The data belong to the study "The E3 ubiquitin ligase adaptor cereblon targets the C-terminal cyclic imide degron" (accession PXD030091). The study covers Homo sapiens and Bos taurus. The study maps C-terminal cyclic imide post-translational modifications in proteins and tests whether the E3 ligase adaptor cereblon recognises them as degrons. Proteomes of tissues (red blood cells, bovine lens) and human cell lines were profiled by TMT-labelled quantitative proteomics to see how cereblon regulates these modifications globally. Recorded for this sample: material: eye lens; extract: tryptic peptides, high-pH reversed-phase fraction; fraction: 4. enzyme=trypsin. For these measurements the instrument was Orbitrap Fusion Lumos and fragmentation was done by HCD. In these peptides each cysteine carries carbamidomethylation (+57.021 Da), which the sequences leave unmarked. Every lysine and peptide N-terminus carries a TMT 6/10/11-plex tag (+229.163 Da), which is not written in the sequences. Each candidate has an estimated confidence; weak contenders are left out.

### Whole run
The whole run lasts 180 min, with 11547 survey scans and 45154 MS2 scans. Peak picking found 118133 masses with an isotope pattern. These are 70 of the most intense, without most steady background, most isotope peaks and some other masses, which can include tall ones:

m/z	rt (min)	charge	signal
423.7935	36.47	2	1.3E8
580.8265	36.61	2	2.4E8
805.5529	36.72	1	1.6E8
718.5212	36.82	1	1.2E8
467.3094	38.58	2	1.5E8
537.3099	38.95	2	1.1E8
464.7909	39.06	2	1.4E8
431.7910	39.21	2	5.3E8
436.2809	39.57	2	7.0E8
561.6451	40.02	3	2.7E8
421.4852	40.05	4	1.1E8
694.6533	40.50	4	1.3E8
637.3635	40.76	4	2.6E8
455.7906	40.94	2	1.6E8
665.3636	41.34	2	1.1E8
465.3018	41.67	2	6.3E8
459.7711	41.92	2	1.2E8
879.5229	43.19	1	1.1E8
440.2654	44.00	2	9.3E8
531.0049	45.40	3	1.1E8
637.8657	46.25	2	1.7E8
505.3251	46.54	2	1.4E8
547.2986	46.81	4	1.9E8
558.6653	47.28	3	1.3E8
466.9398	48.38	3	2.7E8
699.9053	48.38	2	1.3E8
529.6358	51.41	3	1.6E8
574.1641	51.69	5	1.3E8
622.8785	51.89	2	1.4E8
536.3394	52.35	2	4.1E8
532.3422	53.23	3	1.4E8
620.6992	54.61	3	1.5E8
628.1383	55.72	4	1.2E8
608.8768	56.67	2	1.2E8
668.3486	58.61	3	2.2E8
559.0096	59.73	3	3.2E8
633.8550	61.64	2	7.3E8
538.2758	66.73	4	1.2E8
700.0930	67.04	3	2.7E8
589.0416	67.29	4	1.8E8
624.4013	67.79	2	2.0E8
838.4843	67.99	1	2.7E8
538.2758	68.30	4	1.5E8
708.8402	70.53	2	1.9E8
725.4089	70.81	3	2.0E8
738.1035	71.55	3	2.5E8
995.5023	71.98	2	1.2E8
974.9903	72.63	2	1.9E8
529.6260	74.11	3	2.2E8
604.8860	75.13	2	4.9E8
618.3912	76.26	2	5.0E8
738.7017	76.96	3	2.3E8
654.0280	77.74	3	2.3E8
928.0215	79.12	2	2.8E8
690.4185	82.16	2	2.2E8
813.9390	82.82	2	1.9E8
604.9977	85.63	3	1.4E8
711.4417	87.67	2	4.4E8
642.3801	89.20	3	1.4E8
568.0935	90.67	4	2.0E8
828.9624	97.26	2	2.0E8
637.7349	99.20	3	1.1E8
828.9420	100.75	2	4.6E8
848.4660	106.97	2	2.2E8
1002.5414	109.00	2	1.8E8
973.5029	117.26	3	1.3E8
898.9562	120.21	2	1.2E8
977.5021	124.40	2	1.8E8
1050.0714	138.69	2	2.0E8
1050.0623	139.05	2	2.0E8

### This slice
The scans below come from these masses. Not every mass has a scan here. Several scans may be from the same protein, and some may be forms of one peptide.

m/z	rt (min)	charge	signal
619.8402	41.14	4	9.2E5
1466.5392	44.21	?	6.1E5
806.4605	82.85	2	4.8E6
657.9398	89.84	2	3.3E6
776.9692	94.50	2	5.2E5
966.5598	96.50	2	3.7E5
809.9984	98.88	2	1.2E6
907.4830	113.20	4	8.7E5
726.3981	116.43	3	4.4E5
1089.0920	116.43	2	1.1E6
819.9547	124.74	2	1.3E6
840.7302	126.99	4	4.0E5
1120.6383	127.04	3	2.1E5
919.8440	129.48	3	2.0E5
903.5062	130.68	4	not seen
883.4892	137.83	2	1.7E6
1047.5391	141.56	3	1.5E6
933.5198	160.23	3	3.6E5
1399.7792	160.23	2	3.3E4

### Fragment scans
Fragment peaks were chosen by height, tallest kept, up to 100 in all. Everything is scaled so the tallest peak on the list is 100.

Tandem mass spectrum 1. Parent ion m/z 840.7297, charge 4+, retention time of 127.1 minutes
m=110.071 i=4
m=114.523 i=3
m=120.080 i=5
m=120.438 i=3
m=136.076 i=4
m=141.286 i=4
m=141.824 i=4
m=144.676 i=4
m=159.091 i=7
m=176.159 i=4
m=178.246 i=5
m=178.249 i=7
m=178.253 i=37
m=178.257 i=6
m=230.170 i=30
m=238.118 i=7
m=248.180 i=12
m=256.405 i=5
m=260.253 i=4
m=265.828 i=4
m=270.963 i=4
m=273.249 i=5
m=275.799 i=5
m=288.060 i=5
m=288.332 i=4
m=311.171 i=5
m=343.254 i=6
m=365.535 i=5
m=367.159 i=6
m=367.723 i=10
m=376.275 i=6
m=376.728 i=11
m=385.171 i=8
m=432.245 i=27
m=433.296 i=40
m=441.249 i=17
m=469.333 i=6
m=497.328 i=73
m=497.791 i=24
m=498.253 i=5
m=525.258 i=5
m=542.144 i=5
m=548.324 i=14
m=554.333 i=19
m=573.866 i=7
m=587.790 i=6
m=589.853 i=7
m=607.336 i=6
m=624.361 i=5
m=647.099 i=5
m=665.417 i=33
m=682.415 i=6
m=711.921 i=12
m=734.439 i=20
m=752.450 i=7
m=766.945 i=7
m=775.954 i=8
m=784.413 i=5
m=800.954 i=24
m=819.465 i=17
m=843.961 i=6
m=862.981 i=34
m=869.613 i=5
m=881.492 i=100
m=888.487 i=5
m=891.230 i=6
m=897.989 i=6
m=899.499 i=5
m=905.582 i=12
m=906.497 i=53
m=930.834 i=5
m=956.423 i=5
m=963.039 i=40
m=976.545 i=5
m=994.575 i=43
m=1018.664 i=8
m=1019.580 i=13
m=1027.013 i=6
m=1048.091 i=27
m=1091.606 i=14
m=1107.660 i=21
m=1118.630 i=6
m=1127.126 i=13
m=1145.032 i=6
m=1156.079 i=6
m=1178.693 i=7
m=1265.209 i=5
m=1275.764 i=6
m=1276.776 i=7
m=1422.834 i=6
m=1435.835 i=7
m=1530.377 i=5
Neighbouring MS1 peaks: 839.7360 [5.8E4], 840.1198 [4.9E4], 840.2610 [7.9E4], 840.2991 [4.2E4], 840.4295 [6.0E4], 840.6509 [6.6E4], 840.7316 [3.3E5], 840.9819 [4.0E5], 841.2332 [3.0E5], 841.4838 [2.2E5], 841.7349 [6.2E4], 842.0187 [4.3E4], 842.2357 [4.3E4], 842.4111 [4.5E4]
Assigned peaks: 881.492 is b7, 497.328 is b3, 906.497 is y12^2+, 994.575 is b8, 963.039 is y13^2+, 433.296 is y2, 862.981 is y11^2+, 665.417 is b5, 230.170 is tag ion, 1048.091 is y15^2+, 1107.660 is b9, 734.439 is b6-H2O, 819.465 is y10^2+, 548.324 is y3, 1091.606 is y16^2+, 1127.126 is y17^2+, 1019.580 is y14^2+, 711.921 is y8^2+, 905.582 is y4, 775.954 is y9^2+, 385.171 is PASE internal, 1018.664 is y5, 1435.835 is b13, 1178.693 is b10, 1276.776 is y7 isotope, 766.945 is y9-H2O^2+, 752.450 is b6, 573.866 is y6^2+, 376.275 is y1, 469.333 is a3, 1422.834 is y8, 1275.764 is y7, 897.989 is y12-NH3^2+, 498.253 is PASEL internal, 120.080 is F immonium
Possible sequences:
#1 APVPASELLASGILSSSQFEQLKDGK	very high, 99%
Protein: Plectin (PLEC, A0A3Q1MRS3)

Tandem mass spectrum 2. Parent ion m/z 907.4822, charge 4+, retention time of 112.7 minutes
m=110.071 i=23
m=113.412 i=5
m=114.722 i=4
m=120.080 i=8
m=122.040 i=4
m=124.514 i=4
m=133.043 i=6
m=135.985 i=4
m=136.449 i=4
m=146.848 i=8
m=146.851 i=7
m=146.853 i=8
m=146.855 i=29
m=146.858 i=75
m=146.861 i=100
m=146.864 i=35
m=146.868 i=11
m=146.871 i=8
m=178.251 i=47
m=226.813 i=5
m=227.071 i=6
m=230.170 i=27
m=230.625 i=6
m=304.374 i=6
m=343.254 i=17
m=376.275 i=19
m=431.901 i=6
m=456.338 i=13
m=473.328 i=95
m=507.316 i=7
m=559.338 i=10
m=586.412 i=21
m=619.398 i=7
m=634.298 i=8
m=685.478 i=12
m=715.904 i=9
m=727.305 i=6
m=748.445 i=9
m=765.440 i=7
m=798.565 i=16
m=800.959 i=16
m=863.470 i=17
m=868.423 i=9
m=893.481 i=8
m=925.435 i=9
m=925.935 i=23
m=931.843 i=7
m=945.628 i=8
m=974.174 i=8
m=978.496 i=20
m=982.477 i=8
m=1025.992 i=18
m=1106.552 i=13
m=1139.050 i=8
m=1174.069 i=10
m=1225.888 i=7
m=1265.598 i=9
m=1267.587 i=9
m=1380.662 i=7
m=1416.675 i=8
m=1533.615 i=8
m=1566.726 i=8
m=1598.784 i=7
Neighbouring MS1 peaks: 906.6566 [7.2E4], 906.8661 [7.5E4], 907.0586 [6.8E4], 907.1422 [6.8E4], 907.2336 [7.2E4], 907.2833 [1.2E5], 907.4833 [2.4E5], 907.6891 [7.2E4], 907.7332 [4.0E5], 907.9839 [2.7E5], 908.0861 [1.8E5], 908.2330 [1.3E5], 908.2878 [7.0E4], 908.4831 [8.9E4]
Assigned peaks: 473.328 is y2, 230.170 is tag ion, 110.071 is H immonium, 925.935 is b13^2+, 586.412 is y3, 978.496 is b6, 376.275 is y1, 1025.992 is b15^2+, 863.470 is b5, 343.254 is b1, 798.565 is y5, 456.338 is b2, 685.478 is y4, 1174.069 is b18^2+, 868.423 is b12^2+, 1267.587 is b8, 748.445 is b4, 982.477 is b14^2+, 945.628 is y6, 120.080 is F immonium, 1598.784 is b11, 1380.662 is b9, 619.398 is b3, 133.043 is C(cam) immonium
Possible sequences:
#1 IIYEDDQ[Deamidated]CLAFHDISPQAPTHFLVIPK	moderate, 65%
#2 IIYEDDQCLAFHDISPQAPTHFLVIPK via the M+1 peak	very low, 30%
The extra dalton could be deamidation or an isotope peak.
Protein: Adenosine 5'-monophosphoramidase HINT1 (HINT1, P62958)

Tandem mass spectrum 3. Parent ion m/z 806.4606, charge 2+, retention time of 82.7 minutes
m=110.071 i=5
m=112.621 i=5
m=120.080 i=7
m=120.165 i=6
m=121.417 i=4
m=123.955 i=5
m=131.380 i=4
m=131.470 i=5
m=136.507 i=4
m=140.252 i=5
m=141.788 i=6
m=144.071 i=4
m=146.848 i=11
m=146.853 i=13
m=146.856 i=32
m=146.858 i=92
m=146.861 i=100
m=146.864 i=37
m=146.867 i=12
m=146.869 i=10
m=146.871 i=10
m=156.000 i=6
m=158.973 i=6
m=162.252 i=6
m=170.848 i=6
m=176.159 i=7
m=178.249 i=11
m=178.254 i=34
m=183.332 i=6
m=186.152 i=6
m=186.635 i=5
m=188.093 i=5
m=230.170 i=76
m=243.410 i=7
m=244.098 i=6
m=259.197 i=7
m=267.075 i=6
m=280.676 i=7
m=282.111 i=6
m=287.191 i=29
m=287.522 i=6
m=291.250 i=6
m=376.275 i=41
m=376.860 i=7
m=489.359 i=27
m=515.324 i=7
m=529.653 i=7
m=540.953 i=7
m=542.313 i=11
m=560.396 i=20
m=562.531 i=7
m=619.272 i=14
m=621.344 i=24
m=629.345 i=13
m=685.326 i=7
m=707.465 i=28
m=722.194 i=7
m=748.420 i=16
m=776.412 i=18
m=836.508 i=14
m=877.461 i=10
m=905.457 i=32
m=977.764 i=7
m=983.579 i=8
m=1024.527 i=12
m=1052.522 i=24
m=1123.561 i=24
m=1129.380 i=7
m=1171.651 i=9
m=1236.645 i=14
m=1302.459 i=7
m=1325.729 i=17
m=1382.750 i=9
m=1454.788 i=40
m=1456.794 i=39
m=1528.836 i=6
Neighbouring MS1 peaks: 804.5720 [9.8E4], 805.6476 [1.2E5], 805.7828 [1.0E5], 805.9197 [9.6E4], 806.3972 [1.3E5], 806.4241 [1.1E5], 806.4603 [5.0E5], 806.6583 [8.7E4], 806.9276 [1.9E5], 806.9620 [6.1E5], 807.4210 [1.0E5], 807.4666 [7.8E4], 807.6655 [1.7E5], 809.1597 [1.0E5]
Assigned peaks: 230.170 is tag ion, 376.275 is y1, 905.457 is b7, 287.191 is b1, 707.465 is y4, 489.359 is y2, 1052.522 is b8, 1123.561 is b9, 560.396 is y3, 776.412 is b6, 1325.729 is y10, 748.420 is a6, 1236.645 is b10, 619.272 is PGTSFE internal, 836.508 is y5, 629.345 is b5, 1024.527 is a8, 542.313 is b4, 877.461 is a7, 1171.651 is y8, 983.579 is y6, 259.197 is a1, 120.080 is F immonium
Possible sequences:
#1 GPGTSFEFALK	very high, 99%
Protein: Parkinson disease protein 7 homolog (PARK7, Q5E946)

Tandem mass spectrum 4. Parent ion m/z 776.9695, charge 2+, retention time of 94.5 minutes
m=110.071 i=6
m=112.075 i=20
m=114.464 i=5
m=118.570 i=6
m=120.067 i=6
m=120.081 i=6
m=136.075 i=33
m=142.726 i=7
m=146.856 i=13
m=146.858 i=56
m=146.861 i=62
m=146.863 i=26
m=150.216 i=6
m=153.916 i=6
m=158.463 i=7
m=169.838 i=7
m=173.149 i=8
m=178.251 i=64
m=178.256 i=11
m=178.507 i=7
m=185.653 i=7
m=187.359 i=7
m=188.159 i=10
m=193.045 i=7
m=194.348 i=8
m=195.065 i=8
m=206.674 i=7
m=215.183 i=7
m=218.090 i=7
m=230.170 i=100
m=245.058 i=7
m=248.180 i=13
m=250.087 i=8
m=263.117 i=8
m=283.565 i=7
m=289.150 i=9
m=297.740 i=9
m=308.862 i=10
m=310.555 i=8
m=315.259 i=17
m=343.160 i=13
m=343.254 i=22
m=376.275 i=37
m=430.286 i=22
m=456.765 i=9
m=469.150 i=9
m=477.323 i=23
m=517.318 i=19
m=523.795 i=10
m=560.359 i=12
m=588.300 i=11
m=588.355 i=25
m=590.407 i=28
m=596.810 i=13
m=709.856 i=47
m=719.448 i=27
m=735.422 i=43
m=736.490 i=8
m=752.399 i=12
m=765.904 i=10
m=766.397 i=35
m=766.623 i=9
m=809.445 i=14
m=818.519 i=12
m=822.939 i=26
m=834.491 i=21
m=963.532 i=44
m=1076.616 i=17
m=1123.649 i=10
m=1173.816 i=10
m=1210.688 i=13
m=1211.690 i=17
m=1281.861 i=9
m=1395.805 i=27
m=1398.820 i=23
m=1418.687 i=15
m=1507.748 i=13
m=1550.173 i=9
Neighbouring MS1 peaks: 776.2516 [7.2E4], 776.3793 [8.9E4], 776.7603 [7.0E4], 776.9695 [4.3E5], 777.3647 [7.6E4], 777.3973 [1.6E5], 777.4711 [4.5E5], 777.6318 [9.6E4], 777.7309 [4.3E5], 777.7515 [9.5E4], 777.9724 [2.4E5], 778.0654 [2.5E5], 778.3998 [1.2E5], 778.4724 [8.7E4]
Assigned peaks: 230.170 is tag ion, 963.532 is b7, 735.422 is b5, 376.275 is y1, 590.407 is y3, 719.448 is y4, 588.355 is b4, 477.323 is y2, 343.254 is b1, 430.286 is b2, 834.491 is b6, 517.318 is b3, 1211.690 is y9 isotope, 315.259 is a1, 1076.616 is b8, 1210.688 is y9, 560.359 is a4, 818.519 is y5, 1123.649 is y8, 120.081 is F immonium
Possible sequences:
#1 LSSAFVELTK	very high, 99%
Protein: Phosphoacetylglucosamine mutase (PGM3, A0A3Q1LUV2)

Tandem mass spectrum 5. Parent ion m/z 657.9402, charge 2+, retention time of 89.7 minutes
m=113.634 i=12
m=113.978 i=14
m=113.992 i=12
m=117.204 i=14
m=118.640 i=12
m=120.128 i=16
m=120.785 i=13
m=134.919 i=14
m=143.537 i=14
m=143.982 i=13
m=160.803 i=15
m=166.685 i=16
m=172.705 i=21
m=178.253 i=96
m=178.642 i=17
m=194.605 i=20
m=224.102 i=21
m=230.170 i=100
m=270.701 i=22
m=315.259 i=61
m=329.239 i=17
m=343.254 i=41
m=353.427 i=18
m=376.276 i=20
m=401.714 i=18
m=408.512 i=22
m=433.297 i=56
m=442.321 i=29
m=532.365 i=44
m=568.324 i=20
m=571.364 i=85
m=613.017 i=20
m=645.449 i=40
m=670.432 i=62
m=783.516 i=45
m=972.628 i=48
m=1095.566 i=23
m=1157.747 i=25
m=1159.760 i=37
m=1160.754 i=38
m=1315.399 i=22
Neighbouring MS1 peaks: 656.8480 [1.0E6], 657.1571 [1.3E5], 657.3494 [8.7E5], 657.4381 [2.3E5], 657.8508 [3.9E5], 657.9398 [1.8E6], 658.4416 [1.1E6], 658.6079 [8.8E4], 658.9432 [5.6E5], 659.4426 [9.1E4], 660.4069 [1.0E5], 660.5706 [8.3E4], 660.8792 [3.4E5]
Assigned peaks: 230.170 is tag ion, 571.364 is b3, 670.432 is b4, 315.259 is a1, 433.297 is y2, 972.628 is y7, 783.516 is b5, 532.365 is y3, 343.254 is b1, 645.449 is y4, 442.321 is b2, 376.276 is y1
Possible sequences:
#1 IVEVLVGK	very high, 99%
Protein: Parkinson disease protein 7 homolog (PARK7, Q5E946)

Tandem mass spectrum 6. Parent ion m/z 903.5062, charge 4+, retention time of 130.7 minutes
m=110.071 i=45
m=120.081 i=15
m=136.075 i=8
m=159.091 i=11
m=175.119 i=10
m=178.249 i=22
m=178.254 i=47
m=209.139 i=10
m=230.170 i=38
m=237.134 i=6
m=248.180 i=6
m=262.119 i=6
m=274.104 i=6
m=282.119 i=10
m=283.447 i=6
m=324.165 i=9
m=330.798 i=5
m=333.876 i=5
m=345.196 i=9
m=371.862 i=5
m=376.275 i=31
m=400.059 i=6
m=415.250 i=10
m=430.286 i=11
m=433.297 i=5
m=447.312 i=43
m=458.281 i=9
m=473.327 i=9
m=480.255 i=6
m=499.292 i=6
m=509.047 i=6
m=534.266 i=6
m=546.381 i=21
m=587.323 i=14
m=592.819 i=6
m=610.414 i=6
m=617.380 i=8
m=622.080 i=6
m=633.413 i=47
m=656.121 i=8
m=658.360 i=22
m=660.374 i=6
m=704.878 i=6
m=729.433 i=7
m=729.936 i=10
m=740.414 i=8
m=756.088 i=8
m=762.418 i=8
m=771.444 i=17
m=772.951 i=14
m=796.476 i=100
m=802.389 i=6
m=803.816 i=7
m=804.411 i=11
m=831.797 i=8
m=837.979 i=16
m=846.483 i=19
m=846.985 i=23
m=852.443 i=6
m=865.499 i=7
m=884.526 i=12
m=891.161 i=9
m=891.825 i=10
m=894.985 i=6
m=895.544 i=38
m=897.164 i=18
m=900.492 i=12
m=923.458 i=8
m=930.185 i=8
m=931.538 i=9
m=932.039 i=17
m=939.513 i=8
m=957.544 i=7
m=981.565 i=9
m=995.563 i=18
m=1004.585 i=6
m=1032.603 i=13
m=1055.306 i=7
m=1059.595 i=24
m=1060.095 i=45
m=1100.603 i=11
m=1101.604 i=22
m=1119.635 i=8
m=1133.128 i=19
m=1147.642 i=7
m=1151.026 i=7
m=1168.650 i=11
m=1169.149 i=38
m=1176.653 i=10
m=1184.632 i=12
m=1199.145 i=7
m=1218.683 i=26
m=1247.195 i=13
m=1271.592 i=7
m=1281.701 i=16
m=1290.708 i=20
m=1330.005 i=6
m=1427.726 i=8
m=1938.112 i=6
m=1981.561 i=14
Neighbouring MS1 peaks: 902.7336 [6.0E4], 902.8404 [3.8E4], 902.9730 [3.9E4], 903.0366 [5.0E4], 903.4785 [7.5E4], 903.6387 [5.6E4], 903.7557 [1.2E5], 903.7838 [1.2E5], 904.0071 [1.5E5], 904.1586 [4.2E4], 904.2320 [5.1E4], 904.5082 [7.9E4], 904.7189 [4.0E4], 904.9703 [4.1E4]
Assigned peaks: 796.476 is y5, 633.413 is y4, 110.071 is H immonium, 1060.095 is b15^2+ isotope, 447.312 is y2, 895.544 is y6, 230.170 is tag ion, 376.275 is y1, 1059.595 is b15^2+, 846.985 is b11^2+ isotope, 658.360 is b4, 546.381 is y3, 846.483 is b11^2+, 1133.128 is b16^2+, 995.563 is b14^2+, 771.444 is b5, 932.039 is b13^2+ isotope, 1281.701 is b20-NH3^2+, 120.081 is F immonium, 587.323 is b3, 772.951 is b10^2+, 1032.603 is y7, 1247.195 is y19-H2O^2+, 884.526 is b6, 1168.650 is b17^2+, 430.286 is a2, 1100.603 is b8, 1176.653 is y9, 729.936 is b9^2+ isotope, 209.139 is HV-CO internal, 282.119 is GSH internal, 931.538 is b13^2+, 345.196 is b1, 458.281 is b2, 324.165 is SHV internal, 136.075 is Y immonium, 1119.635 is y8, 729.433 is b9^2+, 237.134 is HV internal, 894.985 is y15-H2O^2+
Possible sequences:
#1 DLEALLTDKSFIGQQFAVGSHVYSVAK	very high, 99%
Protein: PGM5 protein (PGM5, A6QNJ7)

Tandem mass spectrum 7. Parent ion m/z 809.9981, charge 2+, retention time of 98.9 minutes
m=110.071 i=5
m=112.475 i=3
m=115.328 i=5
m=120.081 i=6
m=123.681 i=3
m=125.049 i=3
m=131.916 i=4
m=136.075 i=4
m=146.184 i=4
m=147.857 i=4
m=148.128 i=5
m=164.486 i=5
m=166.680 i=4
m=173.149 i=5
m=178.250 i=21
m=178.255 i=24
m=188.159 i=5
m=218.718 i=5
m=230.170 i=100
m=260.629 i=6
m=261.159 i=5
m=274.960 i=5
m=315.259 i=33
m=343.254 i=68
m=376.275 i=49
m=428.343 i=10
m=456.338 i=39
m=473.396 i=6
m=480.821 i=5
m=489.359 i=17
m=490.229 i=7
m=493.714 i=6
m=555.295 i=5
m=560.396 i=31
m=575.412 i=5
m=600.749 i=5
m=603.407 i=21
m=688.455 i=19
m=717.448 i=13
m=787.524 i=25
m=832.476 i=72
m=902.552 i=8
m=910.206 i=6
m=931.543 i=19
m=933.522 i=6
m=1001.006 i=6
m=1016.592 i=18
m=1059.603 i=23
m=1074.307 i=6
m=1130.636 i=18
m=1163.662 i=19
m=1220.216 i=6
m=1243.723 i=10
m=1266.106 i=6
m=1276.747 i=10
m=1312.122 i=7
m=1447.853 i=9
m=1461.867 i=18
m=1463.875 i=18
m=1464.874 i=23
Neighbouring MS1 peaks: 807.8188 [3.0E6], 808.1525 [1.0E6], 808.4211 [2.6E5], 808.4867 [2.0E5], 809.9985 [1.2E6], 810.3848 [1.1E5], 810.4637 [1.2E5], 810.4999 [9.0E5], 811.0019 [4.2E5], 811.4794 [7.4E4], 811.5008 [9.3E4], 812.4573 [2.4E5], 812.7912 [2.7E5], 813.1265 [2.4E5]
Assigned peaks: 230.170 is tag ion, 832.476 is b5, 343.254 is b1, 376.275 is y1, 456.338 is b2, 315.259 is a1, 560.396 is y3, 787.524 is y5, 1059.603 is b7, 603.407 is b3, 688.455 is y4, 1163.662 is y8, 931.543 is b6, 1016.592 is y7, 1130.636 is b8, 489.359 is y2, 717.448 is b4, 1243.723 is b9, 428.343 is a2, 1276.747 is y9, 902.552 is y6, 490.229 is LFND internal, 120.081 is F immonium, 575.412 is a3, 261.159 is LF internal
Possible sequences:
#1 LLFNDVQALK	very high, 99%
Protein: Plectin (PLEC, A0A3Q1MRS3)

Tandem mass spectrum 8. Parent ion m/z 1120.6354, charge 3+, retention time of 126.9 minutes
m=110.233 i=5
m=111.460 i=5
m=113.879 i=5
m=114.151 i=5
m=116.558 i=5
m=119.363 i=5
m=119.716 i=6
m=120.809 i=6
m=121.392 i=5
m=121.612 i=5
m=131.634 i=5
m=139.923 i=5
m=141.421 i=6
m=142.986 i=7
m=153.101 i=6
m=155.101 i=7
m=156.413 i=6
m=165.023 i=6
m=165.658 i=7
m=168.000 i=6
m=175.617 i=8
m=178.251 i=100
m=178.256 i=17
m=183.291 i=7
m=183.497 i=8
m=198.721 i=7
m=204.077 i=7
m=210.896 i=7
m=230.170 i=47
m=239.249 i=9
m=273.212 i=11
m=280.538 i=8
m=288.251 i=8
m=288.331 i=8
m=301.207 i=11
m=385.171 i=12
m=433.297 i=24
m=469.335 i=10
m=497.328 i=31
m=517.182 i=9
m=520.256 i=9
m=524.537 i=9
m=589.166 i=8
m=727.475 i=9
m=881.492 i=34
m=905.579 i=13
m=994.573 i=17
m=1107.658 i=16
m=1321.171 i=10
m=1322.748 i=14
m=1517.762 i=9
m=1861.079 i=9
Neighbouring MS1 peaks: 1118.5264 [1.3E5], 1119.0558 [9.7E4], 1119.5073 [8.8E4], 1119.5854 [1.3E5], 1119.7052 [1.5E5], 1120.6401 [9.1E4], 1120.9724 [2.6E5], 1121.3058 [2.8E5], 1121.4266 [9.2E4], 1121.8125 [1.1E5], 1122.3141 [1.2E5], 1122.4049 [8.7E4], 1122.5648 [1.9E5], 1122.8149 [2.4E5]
The same neutral mass as scan 1, at another charge and at about the same time. The peaks in common include that scan's b3, b7, b8, b9, y2 and y4.
Assigned peaks: 230.170 is tag ion, 881.492 is b7, 497.328 is b3, 433.297 is y2, 994.573 is b8, 1107.658 is b9, 1322.748 is b12, 905.579 is y4, 385.171 is PASE internal, 301.207 is b1, 273.212 is a1, 469.335 is a3
Possible sequences:
#1 APVPASELLASGILSSSQFEQLKDGK	high, 90%
Protein: Plectin (PLEC, A0A3Q1MRS3)

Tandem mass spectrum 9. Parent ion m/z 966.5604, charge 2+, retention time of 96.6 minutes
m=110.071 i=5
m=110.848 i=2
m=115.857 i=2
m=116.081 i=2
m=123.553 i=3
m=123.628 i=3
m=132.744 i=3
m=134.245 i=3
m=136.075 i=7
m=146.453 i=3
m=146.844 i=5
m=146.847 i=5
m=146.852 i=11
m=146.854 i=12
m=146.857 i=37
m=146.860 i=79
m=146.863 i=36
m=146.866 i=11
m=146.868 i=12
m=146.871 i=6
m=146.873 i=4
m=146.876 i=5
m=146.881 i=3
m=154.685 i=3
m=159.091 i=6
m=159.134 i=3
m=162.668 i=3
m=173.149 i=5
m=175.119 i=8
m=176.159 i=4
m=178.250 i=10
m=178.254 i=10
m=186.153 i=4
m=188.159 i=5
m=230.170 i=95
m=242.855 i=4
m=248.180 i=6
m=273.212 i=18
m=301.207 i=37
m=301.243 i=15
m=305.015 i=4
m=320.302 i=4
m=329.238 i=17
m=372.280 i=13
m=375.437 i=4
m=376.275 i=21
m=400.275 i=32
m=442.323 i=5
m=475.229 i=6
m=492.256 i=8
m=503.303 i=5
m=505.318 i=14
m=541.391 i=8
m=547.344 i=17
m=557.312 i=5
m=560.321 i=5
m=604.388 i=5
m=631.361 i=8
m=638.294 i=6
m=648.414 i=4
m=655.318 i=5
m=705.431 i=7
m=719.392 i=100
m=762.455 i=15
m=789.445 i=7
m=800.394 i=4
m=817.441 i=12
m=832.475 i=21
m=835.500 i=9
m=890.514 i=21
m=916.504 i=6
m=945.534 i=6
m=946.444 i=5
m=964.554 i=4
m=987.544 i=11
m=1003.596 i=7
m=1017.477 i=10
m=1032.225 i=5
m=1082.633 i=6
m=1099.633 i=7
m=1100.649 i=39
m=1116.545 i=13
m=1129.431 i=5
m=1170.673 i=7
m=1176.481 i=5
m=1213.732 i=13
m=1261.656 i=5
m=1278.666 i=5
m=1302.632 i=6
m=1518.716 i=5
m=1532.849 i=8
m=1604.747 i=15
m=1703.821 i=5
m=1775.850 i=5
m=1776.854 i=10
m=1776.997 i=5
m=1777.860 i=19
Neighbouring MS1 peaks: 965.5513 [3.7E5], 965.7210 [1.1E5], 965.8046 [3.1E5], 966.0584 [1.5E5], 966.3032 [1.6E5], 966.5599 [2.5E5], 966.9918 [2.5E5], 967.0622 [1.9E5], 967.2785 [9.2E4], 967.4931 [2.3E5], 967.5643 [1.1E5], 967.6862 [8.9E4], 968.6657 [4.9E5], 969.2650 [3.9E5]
Assigned peaks: 719.392 is b5, 230.170 is tag ion, 1100.649 is y9, 301.207 is b1, 400.275 is b2, 890.514 is y7, 376.275 is y1, 832.475 is b6, 273.212 is a1, 547.344 is b3, 762.455 is y5, 505.318 is y2, 372.280 is a2, 1213.732 is y10, 1532.849 is y13, 1003.596 is y8, 705.431 is y4, 1170.673 is b10, 1099.633 is b9, 1082.633 is y9-H2O
Possible sequences:
#1 AVFGDLPLGAGTVEK	very high, 99%
Protein: Galactose mutarotase (GALM, Q5EA79)
Further peaks fit a co-eluting peptide: VSSGAWVAYQYPGYR/2 at m/z 966.99, with 175.119 is y1, 492.256 is y4, 503.303 is b3, 560.321 is b4, 631.361 is b5, 655.318 is y5, 817.441 is b6, 916.504 is b7, 946.444 is y7, 987.544 is b8, 1017.477 is y8, 1116.545 is y9, 1278.666 is b10, 1302.632 is y10, 1604.747 is y14

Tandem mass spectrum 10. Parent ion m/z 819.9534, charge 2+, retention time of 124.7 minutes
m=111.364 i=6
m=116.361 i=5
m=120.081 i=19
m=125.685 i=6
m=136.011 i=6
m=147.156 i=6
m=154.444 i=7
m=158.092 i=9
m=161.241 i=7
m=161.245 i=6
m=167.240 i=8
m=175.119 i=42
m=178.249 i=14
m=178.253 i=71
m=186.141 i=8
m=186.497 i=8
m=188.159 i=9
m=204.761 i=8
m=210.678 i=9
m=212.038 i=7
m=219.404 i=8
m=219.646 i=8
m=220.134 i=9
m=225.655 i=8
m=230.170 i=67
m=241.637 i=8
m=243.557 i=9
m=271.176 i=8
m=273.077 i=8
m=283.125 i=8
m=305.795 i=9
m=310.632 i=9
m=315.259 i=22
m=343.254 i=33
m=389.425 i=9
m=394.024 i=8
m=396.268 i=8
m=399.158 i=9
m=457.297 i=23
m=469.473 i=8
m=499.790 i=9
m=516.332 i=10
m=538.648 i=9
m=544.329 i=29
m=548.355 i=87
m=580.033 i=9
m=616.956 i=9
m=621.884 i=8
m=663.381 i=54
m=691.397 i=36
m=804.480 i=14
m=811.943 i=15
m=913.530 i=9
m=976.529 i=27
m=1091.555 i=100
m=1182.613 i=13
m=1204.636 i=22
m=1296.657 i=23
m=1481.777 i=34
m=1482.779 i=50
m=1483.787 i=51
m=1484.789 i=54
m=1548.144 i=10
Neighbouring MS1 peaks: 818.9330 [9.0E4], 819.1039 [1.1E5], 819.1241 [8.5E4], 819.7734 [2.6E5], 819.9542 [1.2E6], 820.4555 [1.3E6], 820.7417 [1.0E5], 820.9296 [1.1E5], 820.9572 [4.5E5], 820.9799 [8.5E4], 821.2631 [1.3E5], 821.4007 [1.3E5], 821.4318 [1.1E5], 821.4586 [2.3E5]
Assigned peaks: 1091.555 is b8, 548.355 is y4, 230.170 is tag ion, 663.381 is y5, 175.119 is y1, 691.397 is b4, 343.254 is b1, 544.329 is b3, 976.529 is b7, 1296.657 is y11, 457.297 is b2, 1204.636 is b9, 315.259 is a1, 120.081 is F immonium, 804.480 is b5, 1182.613 is y10, 516.332 is a3, 158.092 is y1-NH3, 271.176 is y2-NH3
Possible sequences:
#1 LNSFLGDDIFLR	very high, 99%
Protein: Glycogen phosphorylase, liver form (PYGL, Q0VCM4)

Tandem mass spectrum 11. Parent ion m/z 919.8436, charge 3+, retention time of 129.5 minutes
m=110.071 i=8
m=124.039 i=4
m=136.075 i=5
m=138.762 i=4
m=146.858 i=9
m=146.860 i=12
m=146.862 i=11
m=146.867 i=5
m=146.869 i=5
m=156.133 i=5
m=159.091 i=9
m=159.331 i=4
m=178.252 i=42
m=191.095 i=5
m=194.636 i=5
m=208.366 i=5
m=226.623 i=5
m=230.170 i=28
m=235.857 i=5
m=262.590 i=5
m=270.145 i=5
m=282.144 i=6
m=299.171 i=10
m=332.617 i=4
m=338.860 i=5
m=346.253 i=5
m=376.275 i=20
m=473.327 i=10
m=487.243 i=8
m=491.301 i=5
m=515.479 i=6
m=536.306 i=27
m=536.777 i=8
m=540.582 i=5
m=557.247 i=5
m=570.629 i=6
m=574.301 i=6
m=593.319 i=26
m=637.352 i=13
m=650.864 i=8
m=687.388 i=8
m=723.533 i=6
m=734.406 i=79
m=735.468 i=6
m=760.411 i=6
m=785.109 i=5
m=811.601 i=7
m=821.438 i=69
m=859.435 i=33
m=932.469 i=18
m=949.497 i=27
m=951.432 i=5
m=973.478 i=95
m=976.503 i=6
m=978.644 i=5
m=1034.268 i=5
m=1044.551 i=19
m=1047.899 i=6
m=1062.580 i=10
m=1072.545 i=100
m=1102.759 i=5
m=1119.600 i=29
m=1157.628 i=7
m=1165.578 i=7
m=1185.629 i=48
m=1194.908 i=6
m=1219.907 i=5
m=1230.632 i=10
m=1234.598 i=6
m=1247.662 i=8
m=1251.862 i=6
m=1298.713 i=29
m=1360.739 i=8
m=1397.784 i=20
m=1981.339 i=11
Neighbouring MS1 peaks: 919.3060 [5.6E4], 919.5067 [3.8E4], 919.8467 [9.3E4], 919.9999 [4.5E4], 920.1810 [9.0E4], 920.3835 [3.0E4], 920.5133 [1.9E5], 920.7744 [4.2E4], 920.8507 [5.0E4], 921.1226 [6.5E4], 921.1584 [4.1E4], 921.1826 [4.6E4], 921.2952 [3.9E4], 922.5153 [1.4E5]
Assigned peaks: 1072.545 is b9, 973.478 is b8, 734.406 is y4, 821.438 is y5, 1185.629 is b10, 859.435 is b6, 1298.713 is b11, 1119.600 is y8, 230.170 is tag ion, 536.306 is y2, 949.497 is y6, 1397.784 is b12, 376.275 is y1, 1044.551 is a9, 932.469 is y6-NH3, 637.352 is y3, 1230.632 is y9-NH3, 299.171 is LQG internal, 1062.580 is y7, 1247.662 is y9, 687.388 is b4, 1360.739 is y10, 1157.628 is a10, 574.301 is b3
Possible sequences:
#1 TNELGDGGVLLVLQGLQSPTCK	very high, 99%
Protein: Ribonuclease inhibitor (RNH1, A0AAA9SSX1)

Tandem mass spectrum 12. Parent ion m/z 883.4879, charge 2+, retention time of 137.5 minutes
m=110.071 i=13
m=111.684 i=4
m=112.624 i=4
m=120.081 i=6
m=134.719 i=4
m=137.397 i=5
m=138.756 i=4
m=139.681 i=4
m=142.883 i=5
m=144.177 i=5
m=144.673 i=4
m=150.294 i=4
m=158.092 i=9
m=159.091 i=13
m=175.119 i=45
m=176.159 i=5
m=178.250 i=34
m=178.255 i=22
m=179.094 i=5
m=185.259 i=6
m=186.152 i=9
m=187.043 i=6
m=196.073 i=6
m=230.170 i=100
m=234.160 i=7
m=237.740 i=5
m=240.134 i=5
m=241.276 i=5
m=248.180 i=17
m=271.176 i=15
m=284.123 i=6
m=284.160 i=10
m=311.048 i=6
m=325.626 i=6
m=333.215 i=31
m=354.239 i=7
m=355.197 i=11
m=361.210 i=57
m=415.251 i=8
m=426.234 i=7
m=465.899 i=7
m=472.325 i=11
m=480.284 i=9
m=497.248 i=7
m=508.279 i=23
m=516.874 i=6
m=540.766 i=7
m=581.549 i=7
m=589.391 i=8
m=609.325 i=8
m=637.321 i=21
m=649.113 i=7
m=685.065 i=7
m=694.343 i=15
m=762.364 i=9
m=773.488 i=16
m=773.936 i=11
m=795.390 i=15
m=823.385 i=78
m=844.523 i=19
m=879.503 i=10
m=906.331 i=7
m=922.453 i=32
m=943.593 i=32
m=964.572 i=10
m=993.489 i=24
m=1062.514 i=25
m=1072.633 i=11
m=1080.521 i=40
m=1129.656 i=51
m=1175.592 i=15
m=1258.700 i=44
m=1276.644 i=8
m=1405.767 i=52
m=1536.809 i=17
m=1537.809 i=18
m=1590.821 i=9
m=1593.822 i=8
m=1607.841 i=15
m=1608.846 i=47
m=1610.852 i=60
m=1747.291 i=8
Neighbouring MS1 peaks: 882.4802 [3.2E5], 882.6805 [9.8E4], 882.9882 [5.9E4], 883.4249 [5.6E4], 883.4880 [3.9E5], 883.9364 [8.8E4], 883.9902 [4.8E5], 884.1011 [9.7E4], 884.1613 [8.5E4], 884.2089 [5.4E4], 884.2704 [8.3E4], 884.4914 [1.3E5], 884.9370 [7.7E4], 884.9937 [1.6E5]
Assigned peaks: 230.170 is tag ion, 823.385 is b5, 361.210 is b1, 1405.767 is y13, 1129.656 is y11, 175.119 is y1, 1258.700 is y12, 1080.521 is b8, 922.453 is b6, 943.593 is y9, 333.215 is a1, 1062.514 is b8-H2O, 993.489 is b7, 508.279 is b2, 637.321 is b3, 844.523 is y8, 773.488 is y7, 694.343 is b4, 795.390 is a5, 1175.592 is b9-H2O, 271.176 is y2-NH3, 1072.633 is y10, 472.325 is y4, 158.092 is y1-NH3, 480.284 is a2, 609.325 is a3, 1276.644 is b10-H2O, 120.081 is F immonium
Possible sequences:
#1 MFEGEVASLTAILR	very high, 99%
Protein: protein-ribulosamine 3-kinase (FN3KRP, Q0P592)

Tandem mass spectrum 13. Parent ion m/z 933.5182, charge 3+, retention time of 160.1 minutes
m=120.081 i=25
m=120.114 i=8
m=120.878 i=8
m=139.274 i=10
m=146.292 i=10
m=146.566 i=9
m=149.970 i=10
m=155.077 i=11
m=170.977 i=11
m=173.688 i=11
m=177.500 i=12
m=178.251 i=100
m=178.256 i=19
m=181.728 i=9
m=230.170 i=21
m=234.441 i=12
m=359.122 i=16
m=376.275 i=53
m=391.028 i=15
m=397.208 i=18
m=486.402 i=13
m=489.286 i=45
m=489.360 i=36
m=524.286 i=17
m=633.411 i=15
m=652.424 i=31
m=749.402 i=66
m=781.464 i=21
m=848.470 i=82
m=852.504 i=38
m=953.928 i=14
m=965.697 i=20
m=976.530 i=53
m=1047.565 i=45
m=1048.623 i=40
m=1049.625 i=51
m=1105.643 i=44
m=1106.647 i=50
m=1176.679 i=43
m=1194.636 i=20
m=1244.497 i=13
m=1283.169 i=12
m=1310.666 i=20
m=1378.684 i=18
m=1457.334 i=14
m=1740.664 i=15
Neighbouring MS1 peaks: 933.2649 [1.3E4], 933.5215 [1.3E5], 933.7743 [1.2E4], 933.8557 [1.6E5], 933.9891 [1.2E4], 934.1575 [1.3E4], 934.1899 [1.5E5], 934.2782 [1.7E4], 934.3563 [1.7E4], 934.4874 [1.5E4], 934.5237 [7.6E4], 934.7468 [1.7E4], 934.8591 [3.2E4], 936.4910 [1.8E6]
Assigned peaks: 848.470 is b6, 749.402 is b5, 376.275 is y1, 976.530 is b7, 1049.625 is y7 isotope, 1106.647 is y8 isotope, 489.286 is b3, 1047.565 is b8, 1105.643 is y8, 1176.679 is y9, 1048.623 is y7, 852.504 is y5, 489.360 is y2, 652.424 is y3, 120.081 is F immonium, 781.464 is y4, 230.170 is tag ion, 1194.636 is b9, 397.208 is PVAE internal, 1378.684 is b11-H2O
Possible sequences:
#1 GTTPYVQAFDSLLAGPVAEYLK	very high, 99%
Protein: Adenylyl cyclase-associated protein 1 (CAP1, Q3SYV4)

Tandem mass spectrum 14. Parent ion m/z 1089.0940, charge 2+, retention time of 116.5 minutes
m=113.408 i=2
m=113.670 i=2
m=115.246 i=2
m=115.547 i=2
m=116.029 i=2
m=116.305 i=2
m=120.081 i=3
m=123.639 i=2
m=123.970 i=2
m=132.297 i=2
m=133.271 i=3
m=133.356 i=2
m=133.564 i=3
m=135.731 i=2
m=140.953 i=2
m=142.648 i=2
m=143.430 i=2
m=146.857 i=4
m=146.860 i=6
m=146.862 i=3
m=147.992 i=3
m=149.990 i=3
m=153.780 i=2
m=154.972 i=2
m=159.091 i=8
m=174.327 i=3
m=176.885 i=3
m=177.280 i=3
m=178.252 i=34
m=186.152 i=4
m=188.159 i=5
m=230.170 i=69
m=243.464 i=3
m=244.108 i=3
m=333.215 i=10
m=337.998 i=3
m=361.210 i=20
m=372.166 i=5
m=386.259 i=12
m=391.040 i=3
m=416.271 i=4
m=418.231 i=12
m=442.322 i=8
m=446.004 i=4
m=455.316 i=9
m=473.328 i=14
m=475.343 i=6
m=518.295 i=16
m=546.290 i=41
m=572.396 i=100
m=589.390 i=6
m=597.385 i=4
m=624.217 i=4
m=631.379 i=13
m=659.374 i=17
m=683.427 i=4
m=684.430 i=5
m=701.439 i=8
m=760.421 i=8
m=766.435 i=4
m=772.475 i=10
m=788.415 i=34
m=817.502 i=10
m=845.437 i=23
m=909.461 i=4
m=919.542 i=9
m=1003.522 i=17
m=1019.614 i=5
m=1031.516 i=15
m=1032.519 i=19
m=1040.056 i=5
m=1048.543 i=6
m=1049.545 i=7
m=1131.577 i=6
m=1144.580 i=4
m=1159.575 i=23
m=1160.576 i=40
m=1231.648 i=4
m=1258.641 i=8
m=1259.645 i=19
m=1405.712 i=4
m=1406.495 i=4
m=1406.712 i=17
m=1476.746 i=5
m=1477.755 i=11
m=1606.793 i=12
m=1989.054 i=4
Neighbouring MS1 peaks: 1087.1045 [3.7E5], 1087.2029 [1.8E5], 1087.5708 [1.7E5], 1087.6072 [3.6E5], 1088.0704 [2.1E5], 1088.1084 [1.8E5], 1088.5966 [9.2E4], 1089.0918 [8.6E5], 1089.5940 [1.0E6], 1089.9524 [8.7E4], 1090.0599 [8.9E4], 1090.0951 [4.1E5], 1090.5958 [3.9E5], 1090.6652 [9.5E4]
Assigned peaks: 572.396 is y3, 230.170 is tag ion, 546.290 is b3, 788.415 is b5, 1159.575 is b8, 845.437 is b6, 361.210 is b1, 659.374 is b4, 1003.522 is a7, 518.295 is a3, 1031.516 is b7, 631.379 is a4, 418.231 is b2, 333.215 is a1, 772.475 is y5, 919.542 is y6, 455.316 is PK internal, 701.439 is y4, 159.091 is W immonium, 1258.641 is b9, 760.421 is a5, 475.343 is y2, 1131.577 is a8, 372.166 is GWQ internal, 1476.746 is b11, 1405.712 is b10, 683.427 is y4-H2O, 120.081 is F immonium, 244.108 is GW internal
Possible sequences:
#1 MGQLEGWQVFAEPKV	very high, 99%
Protein: NADH dehydrogenase [ubiquinone] 1 alpha subcomplex subunit 11 (NDUFA11, Q8HXG6)

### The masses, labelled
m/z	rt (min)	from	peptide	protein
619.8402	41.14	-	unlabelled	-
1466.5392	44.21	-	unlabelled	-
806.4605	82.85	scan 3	GPGTSFEFALK	PARK7
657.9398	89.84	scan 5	IVEVLVGK	PARK7
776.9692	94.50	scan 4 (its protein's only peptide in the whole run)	LSSAFVELTK	PGM3 (rests on one peptide)
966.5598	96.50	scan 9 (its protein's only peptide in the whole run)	AVFGDLPLGAGTVEK	GALM (rests on one peptide)
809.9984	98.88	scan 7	LLFNDVQALK	PLEC
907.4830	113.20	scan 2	IIYEDDQ[Deamidated]CLAFHDISPQAPTHFLVIPK (uncertain)	HINT1
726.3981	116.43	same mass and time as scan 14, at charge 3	MGQLEGWQVFAEPKV	NDUFA11
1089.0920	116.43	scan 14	MGQLEGWQVFAEPKV	NDUFA11
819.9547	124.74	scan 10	LNSFLGDDIFLR	PYGL
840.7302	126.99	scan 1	APVPASELLASGILSSSQFEQLKDGK	PLEC
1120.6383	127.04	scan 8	APVPASELLASGILSSSQFEQLKDGK	PLEC
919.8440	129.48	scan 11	TNELGDGGVLLVLQGLQSPTCK	RNH1
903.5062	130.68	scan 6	DLEALLTDKSFIGQQFAVGSHVYSVAK	PGM5
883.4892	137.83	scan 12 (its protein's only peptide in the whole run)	MFEGEVASLTAILR	FN3KRP (rests on one peptide)
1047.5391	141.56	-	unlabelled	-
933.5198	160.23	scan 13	GTTPYVQAFDSLLAGPVAEYLK	CAP1
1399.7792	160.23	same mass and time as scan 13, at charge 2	GTTPYVQAFDSLLAGPVAEYLK	CAP1

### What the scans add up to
- Scans 1, 7 and 8: 2 peptides of Plectin (PLEC, A0A3Q1MRS3). These scans cover residues 605-614 and 3475-3500 of its 4712 residues.
- Scans 3 and 5: 2 peptides of Parkinson disease protein 7 homolog (PARK7, Q5E946). These scans cover residues 157-175 of its 189 residues.